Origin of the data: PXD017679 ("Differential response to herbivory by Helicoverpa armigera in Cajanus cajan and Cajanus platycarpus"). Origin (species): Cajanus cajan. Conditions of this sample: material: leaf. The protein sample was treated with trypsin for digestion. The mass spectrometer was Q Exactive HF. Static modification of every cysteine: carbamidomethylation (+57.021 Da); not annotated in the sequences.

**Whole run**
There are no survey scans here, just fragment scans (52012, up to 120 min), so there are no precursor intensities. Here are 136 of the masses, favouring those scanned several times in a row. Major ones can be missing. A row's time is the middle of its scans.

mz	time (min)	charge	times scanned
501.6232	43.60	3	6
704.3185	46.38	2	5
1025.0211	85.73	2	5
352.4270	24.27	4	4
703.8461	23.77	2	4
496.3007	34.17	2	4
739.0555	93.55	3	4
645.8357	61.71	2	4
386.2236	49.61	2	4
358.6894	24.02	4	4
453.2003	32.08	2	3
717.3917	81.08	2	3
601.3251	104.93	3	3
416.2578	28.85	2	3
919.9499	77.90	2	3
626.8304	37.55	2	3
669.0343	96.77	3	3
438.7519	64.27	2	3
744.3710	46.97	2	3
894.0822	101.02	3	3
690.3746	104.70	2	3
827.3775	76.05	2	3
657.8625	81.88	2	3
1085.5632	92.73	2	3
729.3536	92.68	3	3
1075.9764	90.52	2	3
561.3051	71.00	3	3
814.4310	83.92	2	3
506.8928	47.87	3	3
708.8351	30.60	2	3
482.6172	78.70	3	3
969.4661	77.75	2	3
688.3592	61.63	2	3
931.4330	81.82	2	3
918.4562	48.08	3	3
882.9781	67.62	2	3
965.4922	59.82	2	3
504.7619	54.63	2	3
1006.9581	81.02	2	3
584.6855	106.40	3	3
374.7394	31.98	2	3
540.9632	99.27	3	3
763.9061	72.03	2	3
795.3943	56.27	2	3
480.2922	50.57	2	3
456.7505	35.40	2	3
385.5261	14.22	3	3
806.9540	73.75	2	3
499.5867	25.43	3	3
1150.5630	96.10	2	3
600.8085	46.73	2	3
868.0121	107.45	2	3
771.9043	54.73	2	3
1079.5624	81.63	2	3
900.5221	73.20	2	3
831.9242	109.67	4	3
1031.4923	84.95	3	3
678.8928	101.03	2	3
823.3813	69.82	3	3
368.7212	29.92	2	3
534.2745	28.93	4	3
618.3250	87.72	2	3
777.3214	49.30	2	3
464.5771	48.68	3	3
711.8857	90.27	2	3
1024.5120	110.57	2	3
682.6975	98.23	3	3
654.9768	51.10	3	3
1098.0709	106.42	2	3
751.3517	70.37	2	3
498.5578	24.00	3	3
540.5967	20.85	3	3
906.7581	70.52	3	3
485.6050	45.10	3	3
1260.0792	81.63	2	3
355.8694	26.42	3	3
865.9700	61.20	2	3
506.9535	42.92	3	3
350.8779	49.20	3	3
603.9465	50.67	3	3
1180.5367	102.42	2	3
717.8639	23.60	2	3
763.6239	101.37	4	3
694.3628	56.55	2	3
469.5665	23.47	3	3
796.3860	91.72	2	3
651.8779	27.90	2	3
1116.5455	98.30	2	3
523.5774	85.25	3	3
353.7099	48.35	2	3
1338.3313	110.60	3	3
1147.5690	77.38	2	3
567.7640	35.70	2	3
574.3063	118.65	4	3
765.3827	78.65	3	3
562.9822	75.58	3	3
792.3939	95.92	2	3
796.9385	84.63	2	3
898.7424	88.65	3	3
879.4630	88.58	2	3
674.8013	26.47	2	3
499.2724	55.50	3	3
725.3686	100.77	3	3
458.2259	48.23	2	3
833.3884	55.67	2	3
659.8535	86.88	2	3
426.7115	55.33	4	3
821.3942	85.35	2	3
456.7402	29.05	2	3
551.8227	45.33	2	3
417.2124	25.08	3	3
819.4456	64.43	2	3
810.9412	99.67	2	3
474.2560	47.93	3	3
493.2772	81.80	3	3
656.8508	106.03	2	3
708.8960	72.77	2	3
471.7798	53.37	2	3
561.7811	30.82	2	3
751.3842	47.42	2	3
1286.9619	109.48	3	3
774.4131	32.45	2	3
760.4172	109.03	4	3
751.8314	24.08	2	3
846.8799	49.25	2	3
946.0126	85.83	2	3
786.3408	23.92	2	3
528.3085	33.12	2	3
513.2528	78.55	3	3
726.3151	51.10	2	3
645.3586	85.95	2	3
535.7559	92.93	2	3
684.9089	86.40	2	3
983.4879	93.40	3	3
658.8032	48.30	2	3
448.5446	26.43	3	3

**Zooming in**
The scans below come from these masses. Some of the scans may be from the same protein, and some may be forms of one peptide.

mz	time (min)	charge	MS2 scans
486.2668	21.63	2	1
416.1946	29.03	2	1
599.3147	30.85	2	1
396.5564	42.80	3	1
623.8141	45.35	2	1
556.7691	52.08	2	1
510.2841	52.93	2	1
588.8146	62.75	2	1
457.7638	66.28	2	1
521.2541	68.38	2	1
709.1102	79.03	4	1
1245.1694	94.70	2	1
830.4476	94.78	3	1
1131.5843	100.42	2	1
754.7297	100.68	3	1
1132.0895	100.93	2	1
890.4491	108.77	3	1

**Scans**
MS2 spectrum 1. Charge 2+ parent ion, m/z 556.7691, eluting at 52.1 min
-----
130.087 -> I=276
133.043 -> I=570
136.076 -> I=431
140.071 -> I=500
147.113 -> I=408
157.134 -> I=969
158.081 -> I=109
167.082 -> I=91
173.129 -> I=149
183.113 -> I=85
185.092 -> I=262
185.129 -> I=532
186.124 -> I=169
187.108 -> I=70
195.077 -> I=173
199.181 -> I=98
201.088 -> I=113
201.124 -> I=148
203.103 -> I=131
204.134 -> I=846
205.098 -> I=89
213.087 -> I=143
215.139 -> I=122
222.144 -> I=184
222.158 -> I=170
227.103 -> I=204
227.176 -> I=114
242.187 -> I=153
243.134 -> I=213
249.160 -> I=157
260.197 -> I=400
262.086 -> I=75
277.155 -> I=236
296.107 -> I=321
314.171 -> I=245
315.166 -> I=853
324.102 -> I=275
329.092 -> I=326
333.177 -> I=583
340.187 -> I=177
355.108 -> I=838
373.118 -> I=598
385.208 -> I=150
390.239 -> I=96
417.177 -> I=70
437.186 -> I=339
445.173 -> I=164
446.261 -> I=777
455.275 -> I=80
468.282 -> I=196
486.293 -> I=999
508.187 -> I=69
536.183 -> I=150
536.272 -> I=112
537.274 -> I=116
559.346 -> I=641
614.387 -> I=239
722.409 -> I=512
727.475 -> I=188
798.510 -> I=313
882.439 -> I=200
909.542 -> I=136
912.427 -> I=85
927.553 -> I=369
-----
Peptide call: ETCYLLEGK (high, 99%)
Assignments: y1-NH3 = 130.087, C(cam) immonium = 133.043, Y immonium = 136.076, y1 = 147.113, y2-H2O = 186.124, y2-NH3 = 187.108, a2 = 203.103, y2 = 204.134, b2-H2O = 213.087, y3-H2O = 315.166, y3 = 333.177, b3-H2O = 373.118, internal YLL = 390.239, internal CYL = 437.186, y4 = 446.261, b4-H2O = 536.183, y5 = 559.346, y6 = 722.409, y7 = 882.439
Probable second peptide in the scan: ALEALKPELK (2+), giving b2 = 185.129, y2 = 260.197, b3 = 314.171, b4 = 385.208, y4 = 486.293, y5 = 614.387, y6 = 727.475, y7 = 798.510, y8 = 927.553

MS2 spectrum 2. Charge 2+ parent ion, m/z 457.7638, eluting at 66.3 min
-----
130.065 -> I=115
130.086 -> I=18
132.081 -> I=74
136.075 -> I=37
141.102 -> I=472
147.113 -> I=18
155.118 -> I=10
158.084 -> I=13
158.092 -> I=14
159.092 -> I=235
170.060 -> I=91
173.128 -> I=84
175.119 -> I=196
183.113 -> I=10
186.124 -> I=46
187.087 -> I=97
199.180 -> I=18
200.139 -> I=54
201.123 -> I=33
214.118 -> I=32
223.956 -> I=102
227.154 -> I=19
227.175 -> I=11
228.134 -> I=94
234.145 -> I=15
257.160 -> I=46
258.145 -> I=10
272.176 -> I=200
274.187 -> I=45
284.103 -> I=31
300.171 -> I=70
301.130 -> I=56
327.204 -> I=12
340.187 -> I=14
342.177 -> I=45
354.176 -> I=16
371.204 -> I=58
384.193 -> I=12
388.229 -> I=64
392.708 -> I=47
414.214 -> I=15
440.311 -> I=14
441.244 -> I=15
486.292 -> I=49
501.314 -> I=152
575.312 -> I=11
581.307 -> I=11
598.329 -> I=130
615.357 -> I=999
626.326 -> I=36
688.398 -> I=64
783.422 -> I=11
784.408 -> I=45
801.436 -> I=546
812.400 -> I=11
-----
Peptide call: IWNINVR (high, 99%)
Assignments: y1-NH3 = 158.092, W immonium = 159.092, y1 = 175.119, internal NV-CO = 186.124, internal NI-CO = 200.139, internal NV = 214.118, internal NI = 228.134, y2-NH3 = 257.160, a2 = 272.176, y2 = 274.187, b2 = 300.171, internal WN = 301.130, internal INV = 327.204, internal NIN = 342.177, y3-NH3 = 371.204, y3 = 388.229, y6-NH3++ = 392.708, b3 = 414.214, internal NINV = 441.244, y4 = 501.314, y5-NH3 = 598.329, y5 = 615.357, y6-NH3 = 784.408, y6 = 801.436

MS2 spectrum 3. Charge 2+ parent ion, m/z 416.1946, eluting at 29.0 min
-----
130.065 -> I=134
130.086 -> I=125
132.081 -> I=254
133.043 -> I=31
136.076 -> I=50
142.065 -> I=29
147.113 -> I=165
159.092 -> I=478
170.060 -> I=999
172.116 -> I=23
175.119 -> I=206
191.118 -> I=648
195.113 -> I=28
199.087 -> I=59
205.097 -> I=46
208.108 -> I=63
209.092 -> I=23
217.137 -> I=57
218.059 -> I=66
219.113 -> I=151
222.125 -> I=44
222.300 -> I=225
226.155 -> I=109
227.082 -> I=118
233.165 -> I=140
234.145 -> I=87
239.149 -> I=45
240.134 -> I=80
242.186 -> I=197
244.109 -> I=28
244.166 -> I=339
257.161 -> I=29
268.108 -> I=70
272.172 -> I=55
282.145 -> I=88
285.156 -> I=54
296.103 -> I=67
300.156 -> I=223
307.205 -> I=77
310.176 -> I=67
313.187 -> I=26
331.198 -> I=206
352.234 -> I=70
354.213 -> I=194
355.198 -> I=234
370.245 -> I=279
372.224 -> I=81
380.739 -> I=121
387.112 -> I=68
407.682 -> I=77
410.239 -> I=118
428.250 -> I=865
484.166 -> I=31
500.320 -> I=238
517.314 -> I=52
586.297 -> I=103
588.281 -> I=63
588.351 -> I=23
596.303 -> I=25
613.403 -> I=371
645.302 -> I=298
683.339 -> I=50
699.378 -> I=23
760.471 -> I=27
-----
Peptide call: WGCPPSK (high, 99%)
Assignments: y1-NH3 = 130.086, C(cam) immonium = 133.043, y1 = 147.113, W immonium = 159.092, y2 = 234.145, b2 = 244.109, internal PPS = 282.145, y3-H2O = 313.187, y3 = 331.198, p-NH3++ = 407.682, y4-H2O = 410.239, y4 = 428.250, y5 = 588.281, y6 = 645.302
Probable second peptide in the scan: AFLKQPK (2+), giving b2 = 219.113, y2 = 244.166, y3 = 372.224, y4 = 500.320, b5 = 588.351, y5 = 613.403, y6 = 760.471

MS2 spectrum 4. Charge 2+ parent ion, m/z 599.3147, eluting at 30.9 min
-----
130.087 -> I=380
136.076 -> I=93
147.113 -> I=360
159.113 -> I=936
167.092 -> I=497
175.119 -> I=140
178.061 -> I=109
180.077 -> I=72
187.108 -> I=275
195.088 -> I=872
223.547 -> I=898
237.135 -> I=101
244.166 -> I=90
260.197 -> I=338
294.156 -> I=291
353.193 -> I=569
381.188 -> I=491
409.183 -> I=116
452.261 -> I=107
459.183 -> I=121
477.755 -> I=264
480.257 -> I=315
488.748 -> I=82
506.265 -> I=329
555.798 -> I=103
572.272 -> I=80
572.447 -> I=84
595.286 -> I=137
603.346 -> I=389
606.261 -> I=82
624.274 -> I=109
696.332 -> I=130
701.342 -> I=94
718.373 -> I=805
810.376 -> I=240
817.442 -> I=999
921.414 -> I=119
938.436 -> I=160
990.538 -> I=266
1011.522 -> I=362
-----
Peptide call: SVGHVDTNQLK (high, 99%)
Assignments: y1-NH3 = 130.087, y1 = 147.113, a2 = 159.113, internal GH-CO = 167.092, b2 = 187.108, internal GH = 195.088, internal HV = 237.135, y2 = 260.197, internal VGH = 294.156, a4 = 353.193, b4 = 381.188, internal GHVD = 409.183, a5 = 452.261, internal DTNQ = 459.183, y8++ = 477.755, b5 = 480.257, y9++ = 506.265, y10++ = 555.798, b6 = 595.286, y5 = 603.346, b7 = 696.332, y6-NH3 = 701.342, y6 = 718.373, b8 = 810.376, y7 = 817.442, b9-NH3 = 921.414, b9 = 938.436, y9 = 1011.522

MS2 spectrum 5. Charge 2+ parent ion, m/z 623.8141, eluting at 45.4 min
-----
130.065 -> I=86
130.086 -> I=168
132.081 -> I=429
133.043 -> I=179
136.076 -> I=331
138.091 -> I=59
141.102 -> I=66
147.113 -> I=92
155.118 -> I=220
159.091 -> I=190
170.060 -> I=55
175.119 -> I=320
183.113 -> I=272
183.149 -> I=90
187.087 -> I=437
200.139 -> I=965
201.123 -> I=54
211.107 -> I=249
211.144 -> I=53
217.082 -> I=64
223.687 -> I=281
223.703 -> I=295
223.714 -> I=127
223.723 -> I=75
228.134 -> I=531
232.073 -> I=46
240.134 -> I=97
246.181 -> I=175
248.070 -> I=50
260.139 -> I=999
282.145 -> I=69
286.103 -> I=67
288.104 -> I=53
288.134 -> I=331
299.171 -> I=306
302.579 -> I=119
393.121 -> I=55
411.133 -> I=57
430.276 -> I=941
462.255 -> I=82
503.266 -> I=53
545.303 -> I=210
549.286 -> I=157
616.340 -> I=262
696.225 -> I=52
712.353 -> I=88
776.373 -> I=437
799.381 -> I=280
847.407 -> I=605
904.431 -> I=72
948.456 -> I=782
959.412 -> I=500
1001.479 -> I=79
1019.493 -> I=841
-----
Peptide call: NLATACADGVVR (high, 99%)
Assignments: C(cam) immonium = 133.043, y1 = 175.119, a2 = 200.139, b2-NH3 = 211.107, b2 = 228.134, internal AC = 232.073, b3-NH3 = 282.145, b3 = 299.171, y4 = 430.276, y5 = 545.303, y6 = 616.340, y7 = 776.373, y8 = 847.407, y9 = 948.456, y10-H2O = 1001.479, y10 = 1019.493
Probable second peptide in the scan: TWCSYSSEVK (2+), giving y1 = 147.113, y2 = 246.181, b2 = 288.134, y4 = 462.255, y5 = 549.286, y6 = 712.353, y7 = 799.381, y8 = 959.412

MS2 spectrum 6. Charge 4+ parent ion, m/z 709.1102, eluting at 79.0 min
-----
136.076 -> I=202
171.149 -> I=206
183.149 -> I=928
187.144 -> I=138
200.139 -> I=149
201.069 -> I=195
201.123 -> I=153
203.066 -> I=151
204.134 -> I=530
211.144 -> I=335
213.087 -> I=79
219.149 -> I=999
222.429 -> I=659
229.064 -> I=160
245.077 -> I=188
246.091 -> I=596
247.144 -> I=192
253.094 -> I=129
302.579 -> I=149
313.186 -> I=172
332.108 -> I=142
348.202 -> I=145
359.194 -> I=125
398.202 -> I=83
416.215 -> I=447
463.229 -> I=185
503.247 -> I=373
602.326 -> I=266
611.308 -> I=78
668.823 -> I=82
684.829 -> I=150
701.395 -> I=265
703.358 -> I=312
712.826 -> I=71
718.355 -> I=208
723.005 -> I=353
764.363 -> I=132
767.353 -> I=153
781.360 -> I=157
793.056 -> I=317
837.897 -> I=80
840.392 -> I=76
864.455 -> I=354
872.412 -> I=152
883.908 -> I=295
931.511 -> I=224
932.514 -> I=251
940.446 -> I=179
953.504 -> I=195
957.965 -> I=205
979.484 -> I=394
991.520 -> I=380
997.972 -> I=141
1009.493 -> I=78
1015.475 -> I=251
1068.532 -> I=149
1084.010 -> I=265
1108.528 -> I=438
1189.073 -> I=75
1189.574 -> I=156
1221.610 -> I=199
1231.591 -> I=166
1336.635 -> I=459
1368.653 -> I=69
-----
Peptide call: VFPIPLHDSSGTTLHYDHLSISPDGK (high, 99%)
Assignments: Y immonium = 136.076, y2 = 204.134, a2 = 219.149, b2 = 247.144, internal PLH = 348.202, y4-H2O = 398.202, y4 = 416.215, internal PLHD = 463.229, y5 = 503.247, y12++ = 684.829, y7 = 703.358, y20+++ = 723.005, y22+++ = 793.056, y9 = 953.504, y18++ = 957.965, b18++ = 1009.493, y19++ = 1015.475, y10 = 1068.532, y20++ = 1084.010, y22++ = 1189.073, y22++ isotope = 1189.574, y11 = 1231.591, y12 = 1368.653
Probable second peptide in the scan: MNLSDEVDLEDYVSRPDK (3+), giving b2 = 246.091, y3 = 359.194, y5 = 602.326, y6 = 701.395, y7 = 864.455, y8 = 979.484, y9 = 1108.528, y10 = 1221.610, y11 = 1336.635

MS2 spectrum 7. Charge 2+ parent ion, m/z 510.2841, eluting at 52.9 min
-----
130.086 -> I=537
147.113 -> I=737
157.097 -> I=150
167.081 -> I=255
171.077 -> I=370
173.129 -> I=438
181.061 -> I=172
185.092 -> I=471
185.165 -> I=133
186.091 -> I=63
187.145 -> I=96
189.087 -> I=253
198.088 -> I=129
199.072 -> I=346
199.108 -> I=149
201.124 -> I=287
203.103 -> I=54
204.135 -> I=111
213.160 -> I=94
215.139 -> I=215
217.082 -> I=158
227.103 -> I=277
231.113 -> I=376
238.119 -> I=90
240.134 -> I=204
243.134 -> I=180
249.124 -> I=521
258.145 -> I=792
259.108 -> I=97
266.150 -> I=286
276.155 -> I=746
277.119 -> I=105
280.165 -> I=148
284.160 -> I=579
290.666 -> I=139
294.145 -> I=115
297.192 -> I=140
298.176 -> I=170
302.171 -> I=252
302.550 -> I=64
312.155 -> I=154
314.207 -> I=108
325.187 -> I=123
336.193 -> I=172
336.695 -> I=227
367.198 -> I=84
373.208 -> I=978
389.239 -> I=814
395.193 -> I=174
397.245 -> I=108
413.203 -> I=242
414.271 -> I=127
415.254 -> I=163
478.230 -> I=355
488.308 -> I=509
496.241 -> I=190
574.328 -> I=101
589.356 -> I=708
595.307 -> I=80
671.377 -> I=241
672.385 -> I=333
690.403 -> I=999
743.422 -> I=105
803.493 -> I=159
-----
Peptide call: ESLTTVIEK (high, 99%)
Assignments: y1-NH3 = 130.086, y1 = 147.113, internal SL-CO = 173.129, internal TT-H2O = 185.092, internal VI-CO = 185.165, internal LT-CO = 187.145, a2 = 189.087, b2-H2O = 199.072, internal SL = 201.124, internal TT = 203.103, internal VI = 213.160, internal LT = 215.139, b2 = 217.082, internal IE = 243.134, y2-H2O = 258.145, y2 = 276.155, a3 = 302.171, b3-H2O = 312.155, internal TVI = 314.207, y3 = 389.239, b4-H2O = 413.203, internal LTTV = 415.254, y4 = 488.308, y5 = 589.356, y6 = 690.403, y7 = 803.493

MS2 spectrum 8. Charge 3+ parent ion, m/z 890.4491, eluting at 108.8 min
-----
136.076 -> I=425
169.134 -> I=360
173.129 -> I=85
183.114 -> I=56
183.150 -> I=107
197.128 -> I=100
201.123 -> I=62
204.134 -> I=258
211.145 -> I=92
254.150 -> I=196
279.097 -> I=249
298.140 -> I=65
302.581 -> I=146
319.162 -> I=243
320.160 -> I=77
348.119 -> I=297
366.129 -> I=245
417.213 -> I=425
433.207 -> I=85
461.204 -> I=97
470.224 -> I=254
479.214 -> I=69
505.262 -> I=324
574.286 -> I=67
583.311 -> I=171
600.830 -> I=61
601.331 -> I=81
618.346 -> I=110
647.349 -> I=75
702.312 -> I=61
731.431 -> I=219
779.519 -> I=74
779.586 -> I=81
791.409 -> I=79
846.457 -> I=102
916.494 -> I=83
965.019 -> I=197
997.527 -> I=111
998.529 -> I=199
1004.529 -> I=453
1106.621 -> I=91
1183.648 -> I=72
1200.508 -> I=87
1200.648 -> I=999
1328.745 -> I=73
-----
Peptide call: not identified

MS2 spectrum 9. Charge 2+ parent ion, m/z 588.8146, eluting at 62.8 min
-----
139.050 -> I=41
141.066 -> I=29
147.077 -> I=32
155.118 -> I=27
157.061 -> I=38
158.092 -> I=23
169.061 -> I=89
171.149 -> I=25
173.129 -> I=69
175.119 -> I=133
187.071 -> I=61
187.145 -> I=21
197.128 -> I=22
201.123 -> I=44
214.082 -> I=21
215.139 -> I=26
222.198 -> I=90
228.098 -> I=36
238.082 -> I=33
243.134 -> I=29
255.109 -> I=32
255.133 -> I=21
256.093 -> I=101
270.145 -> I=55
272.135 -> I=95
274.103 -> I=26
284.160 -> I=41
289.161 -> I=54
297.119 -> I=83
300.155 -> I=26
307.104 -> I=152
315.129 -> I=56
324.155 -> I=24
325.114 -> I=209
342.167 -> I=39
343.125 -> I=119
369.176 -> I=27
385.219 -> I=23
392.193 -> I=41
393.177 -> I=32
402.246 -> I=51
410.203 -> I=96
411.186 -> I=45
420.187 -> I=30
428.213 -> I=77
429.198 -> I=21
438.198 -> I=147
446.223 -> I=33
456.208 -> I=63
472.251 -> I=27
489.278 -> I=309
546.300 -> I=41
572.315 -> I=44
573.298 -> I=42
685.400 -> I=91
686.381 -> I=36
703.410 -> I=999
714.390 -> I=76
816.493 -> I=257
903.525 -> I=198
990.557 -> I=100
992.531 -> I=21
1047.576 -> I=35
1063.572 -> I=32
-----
Peptide call: GDTSIVQSITR (low, 60%); or GDSTIVQSITR (very low, 15%)
The peaks leave doubt about the order of one residue pair.
Assignments (first sequence): y1-NH3 = 158.092, internal SI-CO = 173.129, y1 = 175.119, internal IT-CO = 187.145, internal IT-H2O = 197.128, internal SI = 201.123, internal IT = 215.139, b3-H2O = 256.093, b3 = 274.103, b4-H2O = 343.125, b5-H2O = 456.208, y6-H2O = 685.400, y6-NH3 = 686.381, y6 = 703.410, y7 = 816.493, y8 = 903.525

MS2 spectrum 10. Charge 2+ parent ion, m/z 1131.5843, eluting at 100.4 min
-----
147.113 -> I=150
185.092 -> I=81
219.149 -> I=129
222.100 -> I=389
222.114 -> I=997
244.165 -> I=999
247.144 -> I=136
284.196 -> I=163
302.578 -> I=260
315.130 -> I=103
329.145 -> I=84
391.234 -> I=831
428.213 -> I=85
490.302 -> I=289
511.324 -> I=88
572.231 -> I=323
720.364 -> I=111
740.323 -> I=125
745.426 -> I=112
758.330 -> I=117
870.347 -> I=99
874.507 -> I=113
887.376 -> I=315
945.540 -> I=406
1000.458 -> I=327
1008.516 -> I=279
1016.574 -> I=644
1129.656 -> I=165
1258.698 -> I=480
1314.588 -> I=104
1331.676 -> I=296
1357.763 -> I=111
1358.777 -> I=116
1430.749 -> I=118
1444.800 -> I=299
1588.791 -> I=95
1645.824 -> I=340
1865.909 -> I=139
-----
Peptide call: VFPSGSNESVEIAAGDLVVFPK (high, 99%)
Assignments: y1 = 147.113, internal PS = 185.092, a2 = 219.149, y2 = 244.165, b2 = 247.144, internal AAGD = 315.130, internal PSGS = 329.145, y3 = 391.234, y4 = 490.302, internal PSGSNE = 572.231, y8 = 874.507, y9 = 945.540, y20++ = 1008.516, y10 = 1016.574, y11 = 1129.656, y12 = 1258.698, y13 = 1357.763, y13 isotope = 1358.777, y14 = 1444.800

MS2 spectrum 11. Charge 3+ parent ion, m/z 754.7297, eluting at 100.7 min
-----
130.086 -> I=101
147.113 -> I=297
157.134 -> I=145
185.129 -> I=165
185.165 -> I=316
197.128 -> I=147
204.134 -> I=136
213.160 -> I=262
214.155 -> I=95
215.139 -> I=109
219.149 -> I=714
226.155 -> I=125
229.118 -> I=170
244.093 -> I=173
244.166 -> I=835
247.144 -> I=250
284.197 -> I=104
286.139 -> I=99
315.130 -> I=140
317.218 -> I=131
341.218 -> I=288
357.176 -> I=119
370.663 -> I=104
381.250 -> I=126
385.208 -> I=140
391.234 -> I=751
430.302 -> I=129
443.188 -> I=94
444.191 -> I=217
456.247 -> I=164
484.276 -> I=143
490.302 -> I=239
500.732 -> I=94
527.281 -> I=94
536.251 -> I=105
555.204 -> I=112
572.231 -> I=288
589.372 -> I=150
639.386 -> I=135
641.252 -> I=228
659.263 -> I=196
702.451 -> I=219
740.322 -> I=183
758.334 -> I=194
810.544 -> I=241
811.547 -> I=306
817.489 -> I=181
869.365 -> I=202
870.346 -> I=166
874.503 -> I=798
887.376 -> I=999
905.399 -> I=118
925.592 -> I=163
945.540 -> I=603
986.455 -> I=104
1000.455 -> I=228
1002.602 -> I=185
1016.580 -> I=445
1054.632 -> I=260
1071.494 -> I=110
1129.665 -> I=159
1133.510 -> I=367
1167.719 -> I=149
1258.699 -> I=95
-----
Same neutral mass as scan 10, at another charge and at about the same time. Recurring here: scan 10's y2, y3, y4, y8, y9, y10, y11 and y12.
Peptide call: VFPSGSNESVEIAAGDLVVFPK (high, 99%)
Assignments: y1-NH3 = 130.086, y1 = 147.113, internal IA-CO = 157.134, internal IA = 185.129, internal LV-CO = 185.165, internal LV = 213.160, a2 = 219.149, y2-H2O = 226.155, internal VE = 229.118, internal NE = 244.093, y2 = 244.166, b2 = 247.144, internal GDL = 286.139, internal AAGD = 315.130, internal AGDL = 357.176, internal EIAA = 385.208, y3 = 391.234, internal PSGSN = 443.188, y4 = 490.302, internal PSGSNE = 572.231, y5 = 589.372, y6 = 702.451, y7 = 817.489, y8 = 874.503, b9 = 905.399, y9 = 945.540, b10-H2O = 986.455, y10 = 1016.580, y11 = 1129.665, b11 = 1133.510, y12 = 1258.699

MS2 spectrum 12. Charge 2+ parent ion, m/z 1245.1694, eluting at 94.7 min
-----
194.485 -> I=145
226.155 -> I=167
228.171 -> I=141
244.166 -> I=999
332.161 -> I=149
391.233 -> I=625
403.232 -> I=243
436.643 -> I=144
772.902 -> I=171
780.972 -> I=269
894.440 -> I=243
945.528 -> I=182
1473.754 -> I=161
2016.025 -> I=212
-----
Compared with scan 11, this peptide measures about 227.16 Da heavier. The peaks in common include scan 11's y2, y3 and y9.
Peptide call: VKVFPSGSNESVEIAAGDLVVFPK (fairly high, 90%)
Assignments: y2-H2O = 226.155, b2 = 228.171, y2 = 244.166, internal FPS = 332.161, y3 = 391.233, b15++ = 772.902, b18++ = 894.440, y9 = 945.528, b14 = 1473.754, y20 = 2016.025

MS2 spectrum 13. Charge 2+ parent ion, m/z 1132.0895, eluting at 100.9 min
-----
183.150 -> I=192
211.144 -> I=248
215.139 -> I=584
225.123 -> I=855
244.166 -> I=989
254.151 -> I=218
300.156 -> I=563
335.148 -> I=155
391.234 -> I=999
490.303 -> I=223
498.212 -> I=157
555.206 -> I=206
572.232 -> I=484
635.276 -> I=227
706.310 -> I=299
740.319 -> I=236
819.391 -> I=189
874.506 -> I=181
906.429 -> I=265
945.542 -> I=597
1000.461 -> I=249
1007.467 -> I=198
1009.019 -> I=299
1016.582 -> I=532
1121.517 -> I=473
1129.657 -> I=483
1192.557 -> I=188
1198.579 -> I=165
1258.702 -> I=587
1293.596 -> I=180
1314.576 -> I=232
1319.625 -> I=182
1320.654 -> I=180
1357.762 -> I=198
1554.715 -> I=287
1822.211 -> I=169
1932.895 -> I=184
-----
Peptide call: VFPSGSNESVEIAAGDLVVFPK at M+1 (fairly high, 90%)
Assignments: y2 = 244.166, y3 = 391.234, y4 = 490.303, internal PSGSNE = 572.232, y8 = 874.506, y9 = 945.542, y10 = 1016.582, y11 = 1129.657, y12 = 1258.702, y13 = 1357.762

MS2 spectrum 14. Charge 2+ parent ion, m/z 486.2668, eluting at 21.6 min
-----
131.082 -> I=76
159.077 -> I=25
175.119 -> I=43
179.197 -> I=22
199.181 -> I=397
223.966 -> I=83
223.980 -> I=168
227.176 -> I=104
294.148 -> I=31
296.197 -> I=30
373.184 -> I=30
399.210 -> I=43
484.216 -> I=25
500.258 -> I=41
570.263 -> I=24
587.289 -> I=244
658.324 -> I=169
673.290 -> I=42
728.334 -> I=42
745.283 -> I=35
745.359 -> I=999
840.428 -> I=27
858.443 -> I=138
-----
Peptide call: LIWEGTPR (very low, 30%)
Assignments: internal GT-CO = 131.082, internal GT = 159.077, y1 = 175.119, a2 = 199.181, b2 = 227.176, y6++ = 373.184, y6-NH3 = 728.334, y6 = 745.359, y7-H2O = 840.428, y7 = 858.443

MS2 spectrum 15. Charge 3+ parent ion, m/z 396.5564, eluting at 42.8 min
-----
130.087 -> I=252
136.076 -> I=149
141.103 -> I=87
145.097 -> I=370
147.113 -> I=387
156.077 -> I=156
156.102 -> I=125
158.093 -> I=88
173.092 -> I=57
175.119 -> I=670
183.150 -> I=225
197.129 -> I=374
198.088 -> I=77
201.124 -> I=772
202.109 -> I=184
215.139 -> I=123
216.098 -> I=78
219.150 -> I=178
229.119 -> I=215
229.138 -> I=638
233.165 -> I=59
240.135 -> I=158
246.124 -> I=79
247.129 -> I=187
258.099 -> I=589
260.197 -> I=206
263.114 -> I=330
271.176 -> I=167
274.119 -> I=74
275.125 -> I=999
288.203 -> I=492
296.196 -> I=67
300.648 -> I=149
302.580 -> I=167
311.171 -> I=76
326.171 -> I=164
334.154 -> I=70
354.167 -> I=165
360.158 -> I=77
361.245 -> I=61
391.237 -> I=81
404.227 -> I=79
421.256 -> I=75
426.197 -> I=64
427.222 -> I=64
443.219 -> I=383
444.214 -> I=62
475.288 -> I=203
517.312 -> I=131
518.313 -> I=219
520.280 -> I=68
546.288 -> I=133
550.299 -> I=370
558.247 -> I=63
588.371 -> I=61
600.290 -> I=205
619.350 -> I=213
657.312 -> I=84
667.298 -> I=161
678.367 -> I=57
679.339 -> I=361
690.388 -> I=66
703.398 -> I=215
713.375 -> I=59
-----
Peptide call: HHPLDLNTLK (high, 99%)
Assignments: y1-NH3 = 130.087, y1 = 147.113, a2 = 247.129, y2 = 260.197, b2 = 275.125, b5++ = 300.648, internal PLD = 326.171, b3-H2O = 354.167, y3 = 361.245, y4 = 475.288, y5 = 588.371, b5 = 600.290, y6 = 703.398, b6 = 713.375

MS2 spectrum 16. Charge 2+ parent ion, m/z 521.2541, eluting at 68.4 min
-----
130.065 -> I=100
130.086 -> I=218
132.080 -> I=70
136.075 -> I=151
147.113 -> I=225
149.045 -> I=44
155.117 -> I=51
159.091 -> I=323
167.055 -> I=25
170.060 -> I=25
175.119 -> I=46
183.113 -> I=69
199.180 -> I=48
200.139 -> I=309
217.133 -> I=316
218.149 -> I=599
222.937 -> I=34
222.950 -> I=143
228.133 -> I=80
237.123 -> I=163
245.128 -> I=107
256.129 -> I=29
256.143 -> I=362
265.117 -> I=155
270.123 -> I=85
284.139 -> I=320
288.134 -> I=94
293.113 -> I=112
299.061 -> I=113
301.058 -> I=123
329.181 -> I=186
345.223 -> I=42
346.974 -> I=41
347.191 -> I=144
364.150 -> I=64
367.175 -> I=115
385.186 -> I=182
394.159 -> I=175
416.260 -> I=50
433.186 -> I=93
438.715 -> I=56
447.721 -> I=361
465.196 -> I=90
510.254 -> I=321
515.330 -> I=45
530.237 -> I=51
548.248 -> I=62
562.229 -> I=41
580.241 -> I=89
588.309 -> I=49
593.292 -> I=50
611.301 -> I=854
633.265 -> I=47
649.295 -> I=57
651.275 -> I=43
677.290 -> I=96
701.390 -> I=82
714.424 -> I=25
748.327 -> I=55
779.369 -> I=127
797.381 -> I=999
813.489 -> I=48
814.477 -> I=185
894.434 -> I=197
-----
Peptide call: FPWTYEAK (high, 99%)
Assignments: y1-NH3 = 130.086, Y immonium = 136.075, y1 = 147.113, W immonium = 159.091, y2-H2O = 200.139, a2 = 217.133, y2 = 218.149, internal TY-CO = 237.123, b2 = 245.128, internal PW-CO = 256.143, internal TY = 265.117, internal WT-H2O = 270.123, internal PW = 284.139, internal WT = 288.134, internal YE = 293.113, y3-H2O = 329.181, y3 = 347.191, internal YEA = 364.150, internal PWT-H2O = 367.175, internal PWT = 385.186, internal TYE = 394.159, y7-H2O++ = 438.715, y7++ = 447.721, internal TYEA = 465.196, y4 = 510.254, internal PWTY = 548.248, internal WTYE = 580.241, y5-H2O = 593.292, y5 = 611.301, internal PWTYE = 677.290, internal PWTYEA = 748.327, y6-H2O = 779.369, y6 = 797.381, y7 = 894.434

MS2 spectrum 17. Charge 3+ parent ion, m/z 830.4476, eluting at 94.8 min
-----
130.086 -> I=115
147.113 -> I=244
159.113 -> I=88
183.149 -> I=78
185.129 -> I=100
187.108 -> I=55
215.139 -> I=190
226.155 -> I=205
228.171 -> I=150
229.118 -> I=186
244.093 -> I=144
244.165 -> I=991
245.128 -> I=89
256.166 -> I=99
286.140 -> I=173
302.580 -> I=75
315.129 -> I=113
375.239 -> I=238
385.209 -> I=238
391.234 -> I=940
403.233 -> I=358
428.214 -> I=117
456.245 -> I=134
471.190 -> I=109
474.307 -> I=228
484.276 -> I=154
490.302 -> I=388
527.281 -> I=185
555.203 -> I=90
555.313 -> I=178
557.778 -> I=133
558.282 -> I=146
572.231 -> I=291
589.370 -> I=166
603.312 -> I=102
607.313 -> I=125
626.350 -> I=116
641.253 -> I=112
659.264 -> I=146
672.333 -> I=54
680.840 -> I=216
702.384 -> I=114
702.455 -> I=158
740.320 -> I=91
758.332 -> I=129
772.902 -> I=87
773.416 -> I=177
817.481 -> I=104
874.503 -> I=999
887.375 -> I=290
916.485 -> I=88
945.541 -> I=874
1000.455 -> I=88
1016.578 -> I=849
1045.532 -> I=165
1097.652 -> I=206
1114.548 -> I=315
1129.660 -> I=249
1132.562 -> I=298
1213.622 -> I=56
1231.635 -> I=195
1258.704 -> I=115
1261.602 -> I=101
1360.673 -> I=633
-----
Same neutral mass as scan 12, at another charge and at about the same time. Recurring here: scan 12's b2, b15++, y2, y3 and y9.
Peptide call: VKVFPSGSNESVEIAAGDLVVFPK (high, 99%)
Assignments: y1-NH3 = 130.086, y1 = 147.113, internal SV-CO = 159.113, internal IA = 185.129, internal SV = 187.108, y2-H2O = 226.155, b2 = 228.171, internal VE = 229.118, internal NE = 244.093, y2 = 244.165, internal FP = 245.128, internal IAA = 256.166, internal GDL = 286.140, internal AAGD = 315.129, internal KVF = 375.239, internal EIAA = 385.209, y3 = 391.234, b4 = 474.307, y4 = 490.302, b11-H2O++ = 557.778, b11-H2O++ isotope = 558.282, internal PSGSNE = 572.231, y5 = 589.370, b12-H2O++ = 607.313, b13-NH3++ = 672.333, b13++ = 680.840, y6 = 702.455, b15++ = 772.902, y7 = 817.481, y8 = 874.503, b9 = 916.485, y9 = 945.541, y10 = 1016.578, b10 = 1045.532, b11-H2O = 1114.548, y11 = 1129.660, b11 = 1132.562, b12-H2O = 1213.622, b12 = 1231.635, y12 = 1258.704, b13 = 1360.673

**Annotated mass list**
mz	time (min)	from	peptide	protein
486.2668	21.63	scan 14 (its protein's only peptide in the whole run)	LIWEGTPR (only a guess)	RING-type E3 ubiquitin transferase (A0A151QLV8), if the peptide is right (rests on one peptide)
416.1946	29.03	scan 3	WGCPPSK	(S)-ureidoglycine aminohydrolase cupin domain-containing protein (A0A151U5K9)
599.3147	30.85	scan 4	SVGHVDTNQLK	Transducin beta-like protein 2 (A0A151TB73)
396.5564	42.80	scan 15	HHPLDLNTLK	Transducin beta-like protein 2 (A0A151TB73)
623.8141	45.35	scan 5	NLATACADGVVR	Transducin beta-like protein 2 (A0A151TB73)
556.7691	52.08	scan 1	ETCYLLEGK	(S)-ureidoglycine aminohydrolase cupin domain-containing protein (A0A151U5K9)
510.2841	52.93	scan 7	ESLTTVIEK	(S)-ureidoglycine aminohydrolase cupin domain-containing protein (A0A151U5K9)
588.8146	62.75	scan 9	GDTSIVQSITR (uncertain)	-
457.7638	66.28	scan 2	IWNINVR	Transducin beta-like protein 2 (A0A151TB73)
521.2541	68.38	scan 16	FPWTYEAK	(S)-ureidoglycine aminohydrolase cupin domain-containing protein (A0A151U5K9)
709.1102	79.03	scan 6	VFPIPLHDSSGTTLHYDHLSISPDGK	Transducin beta-like protein 2 (A0A151TB73)
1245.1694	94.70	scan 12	VKVFPSGSNESVEIAAGDLVVFPK	(S)-ureidoglycine aminohydrolase cupin domain-containing protein (A0A151U5K9)
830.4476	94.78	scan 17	VKVFPSGSNESVEIAAGDLVVFPK	(S)-ureidoglycine aminohydrolase cupin domain-containing protein (A0A151U5K9)
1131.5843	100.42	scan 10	VFPSGSNESVEIAAGDLVVFPK	(S)-ureidoglycine aminohydrolase cupin domain-containing protein (A0A151U5K9)
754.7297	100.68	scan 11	VFPSGSNESVEIAAGDLVVFPK	(S)-ureidoglycine aminohydrolase cupin domain-containing protein (A0A151U5K9)
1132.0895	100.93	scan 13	VFPSGSNESVEIAAGDLVVFPK at M+1	(S)-ureidoglycine aminohydrolase cupin domain-containing protein (A0A151U5K9)
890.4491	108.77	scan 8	not assigned	-

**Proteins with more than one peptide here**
- Scans 1, 3, 7, 10, 11, 12, 13, 16 and 17: 6 peptides of (S)-ureidoglycine aminohydrolase cupin domain-containing protein (KK1_007289, A0A151U5K9). These scans cover residues 35-43 and 68-115 of its 134 residues.
- Scans 2, 4, 5, 6 and 15: 5 peptides of Transducin beta-like protein 2 (KK1_018891, A0A151TB73). These scans cover residues 66-75, 92-103, 227-237, 311-317 and 329-354 of its 426 residues.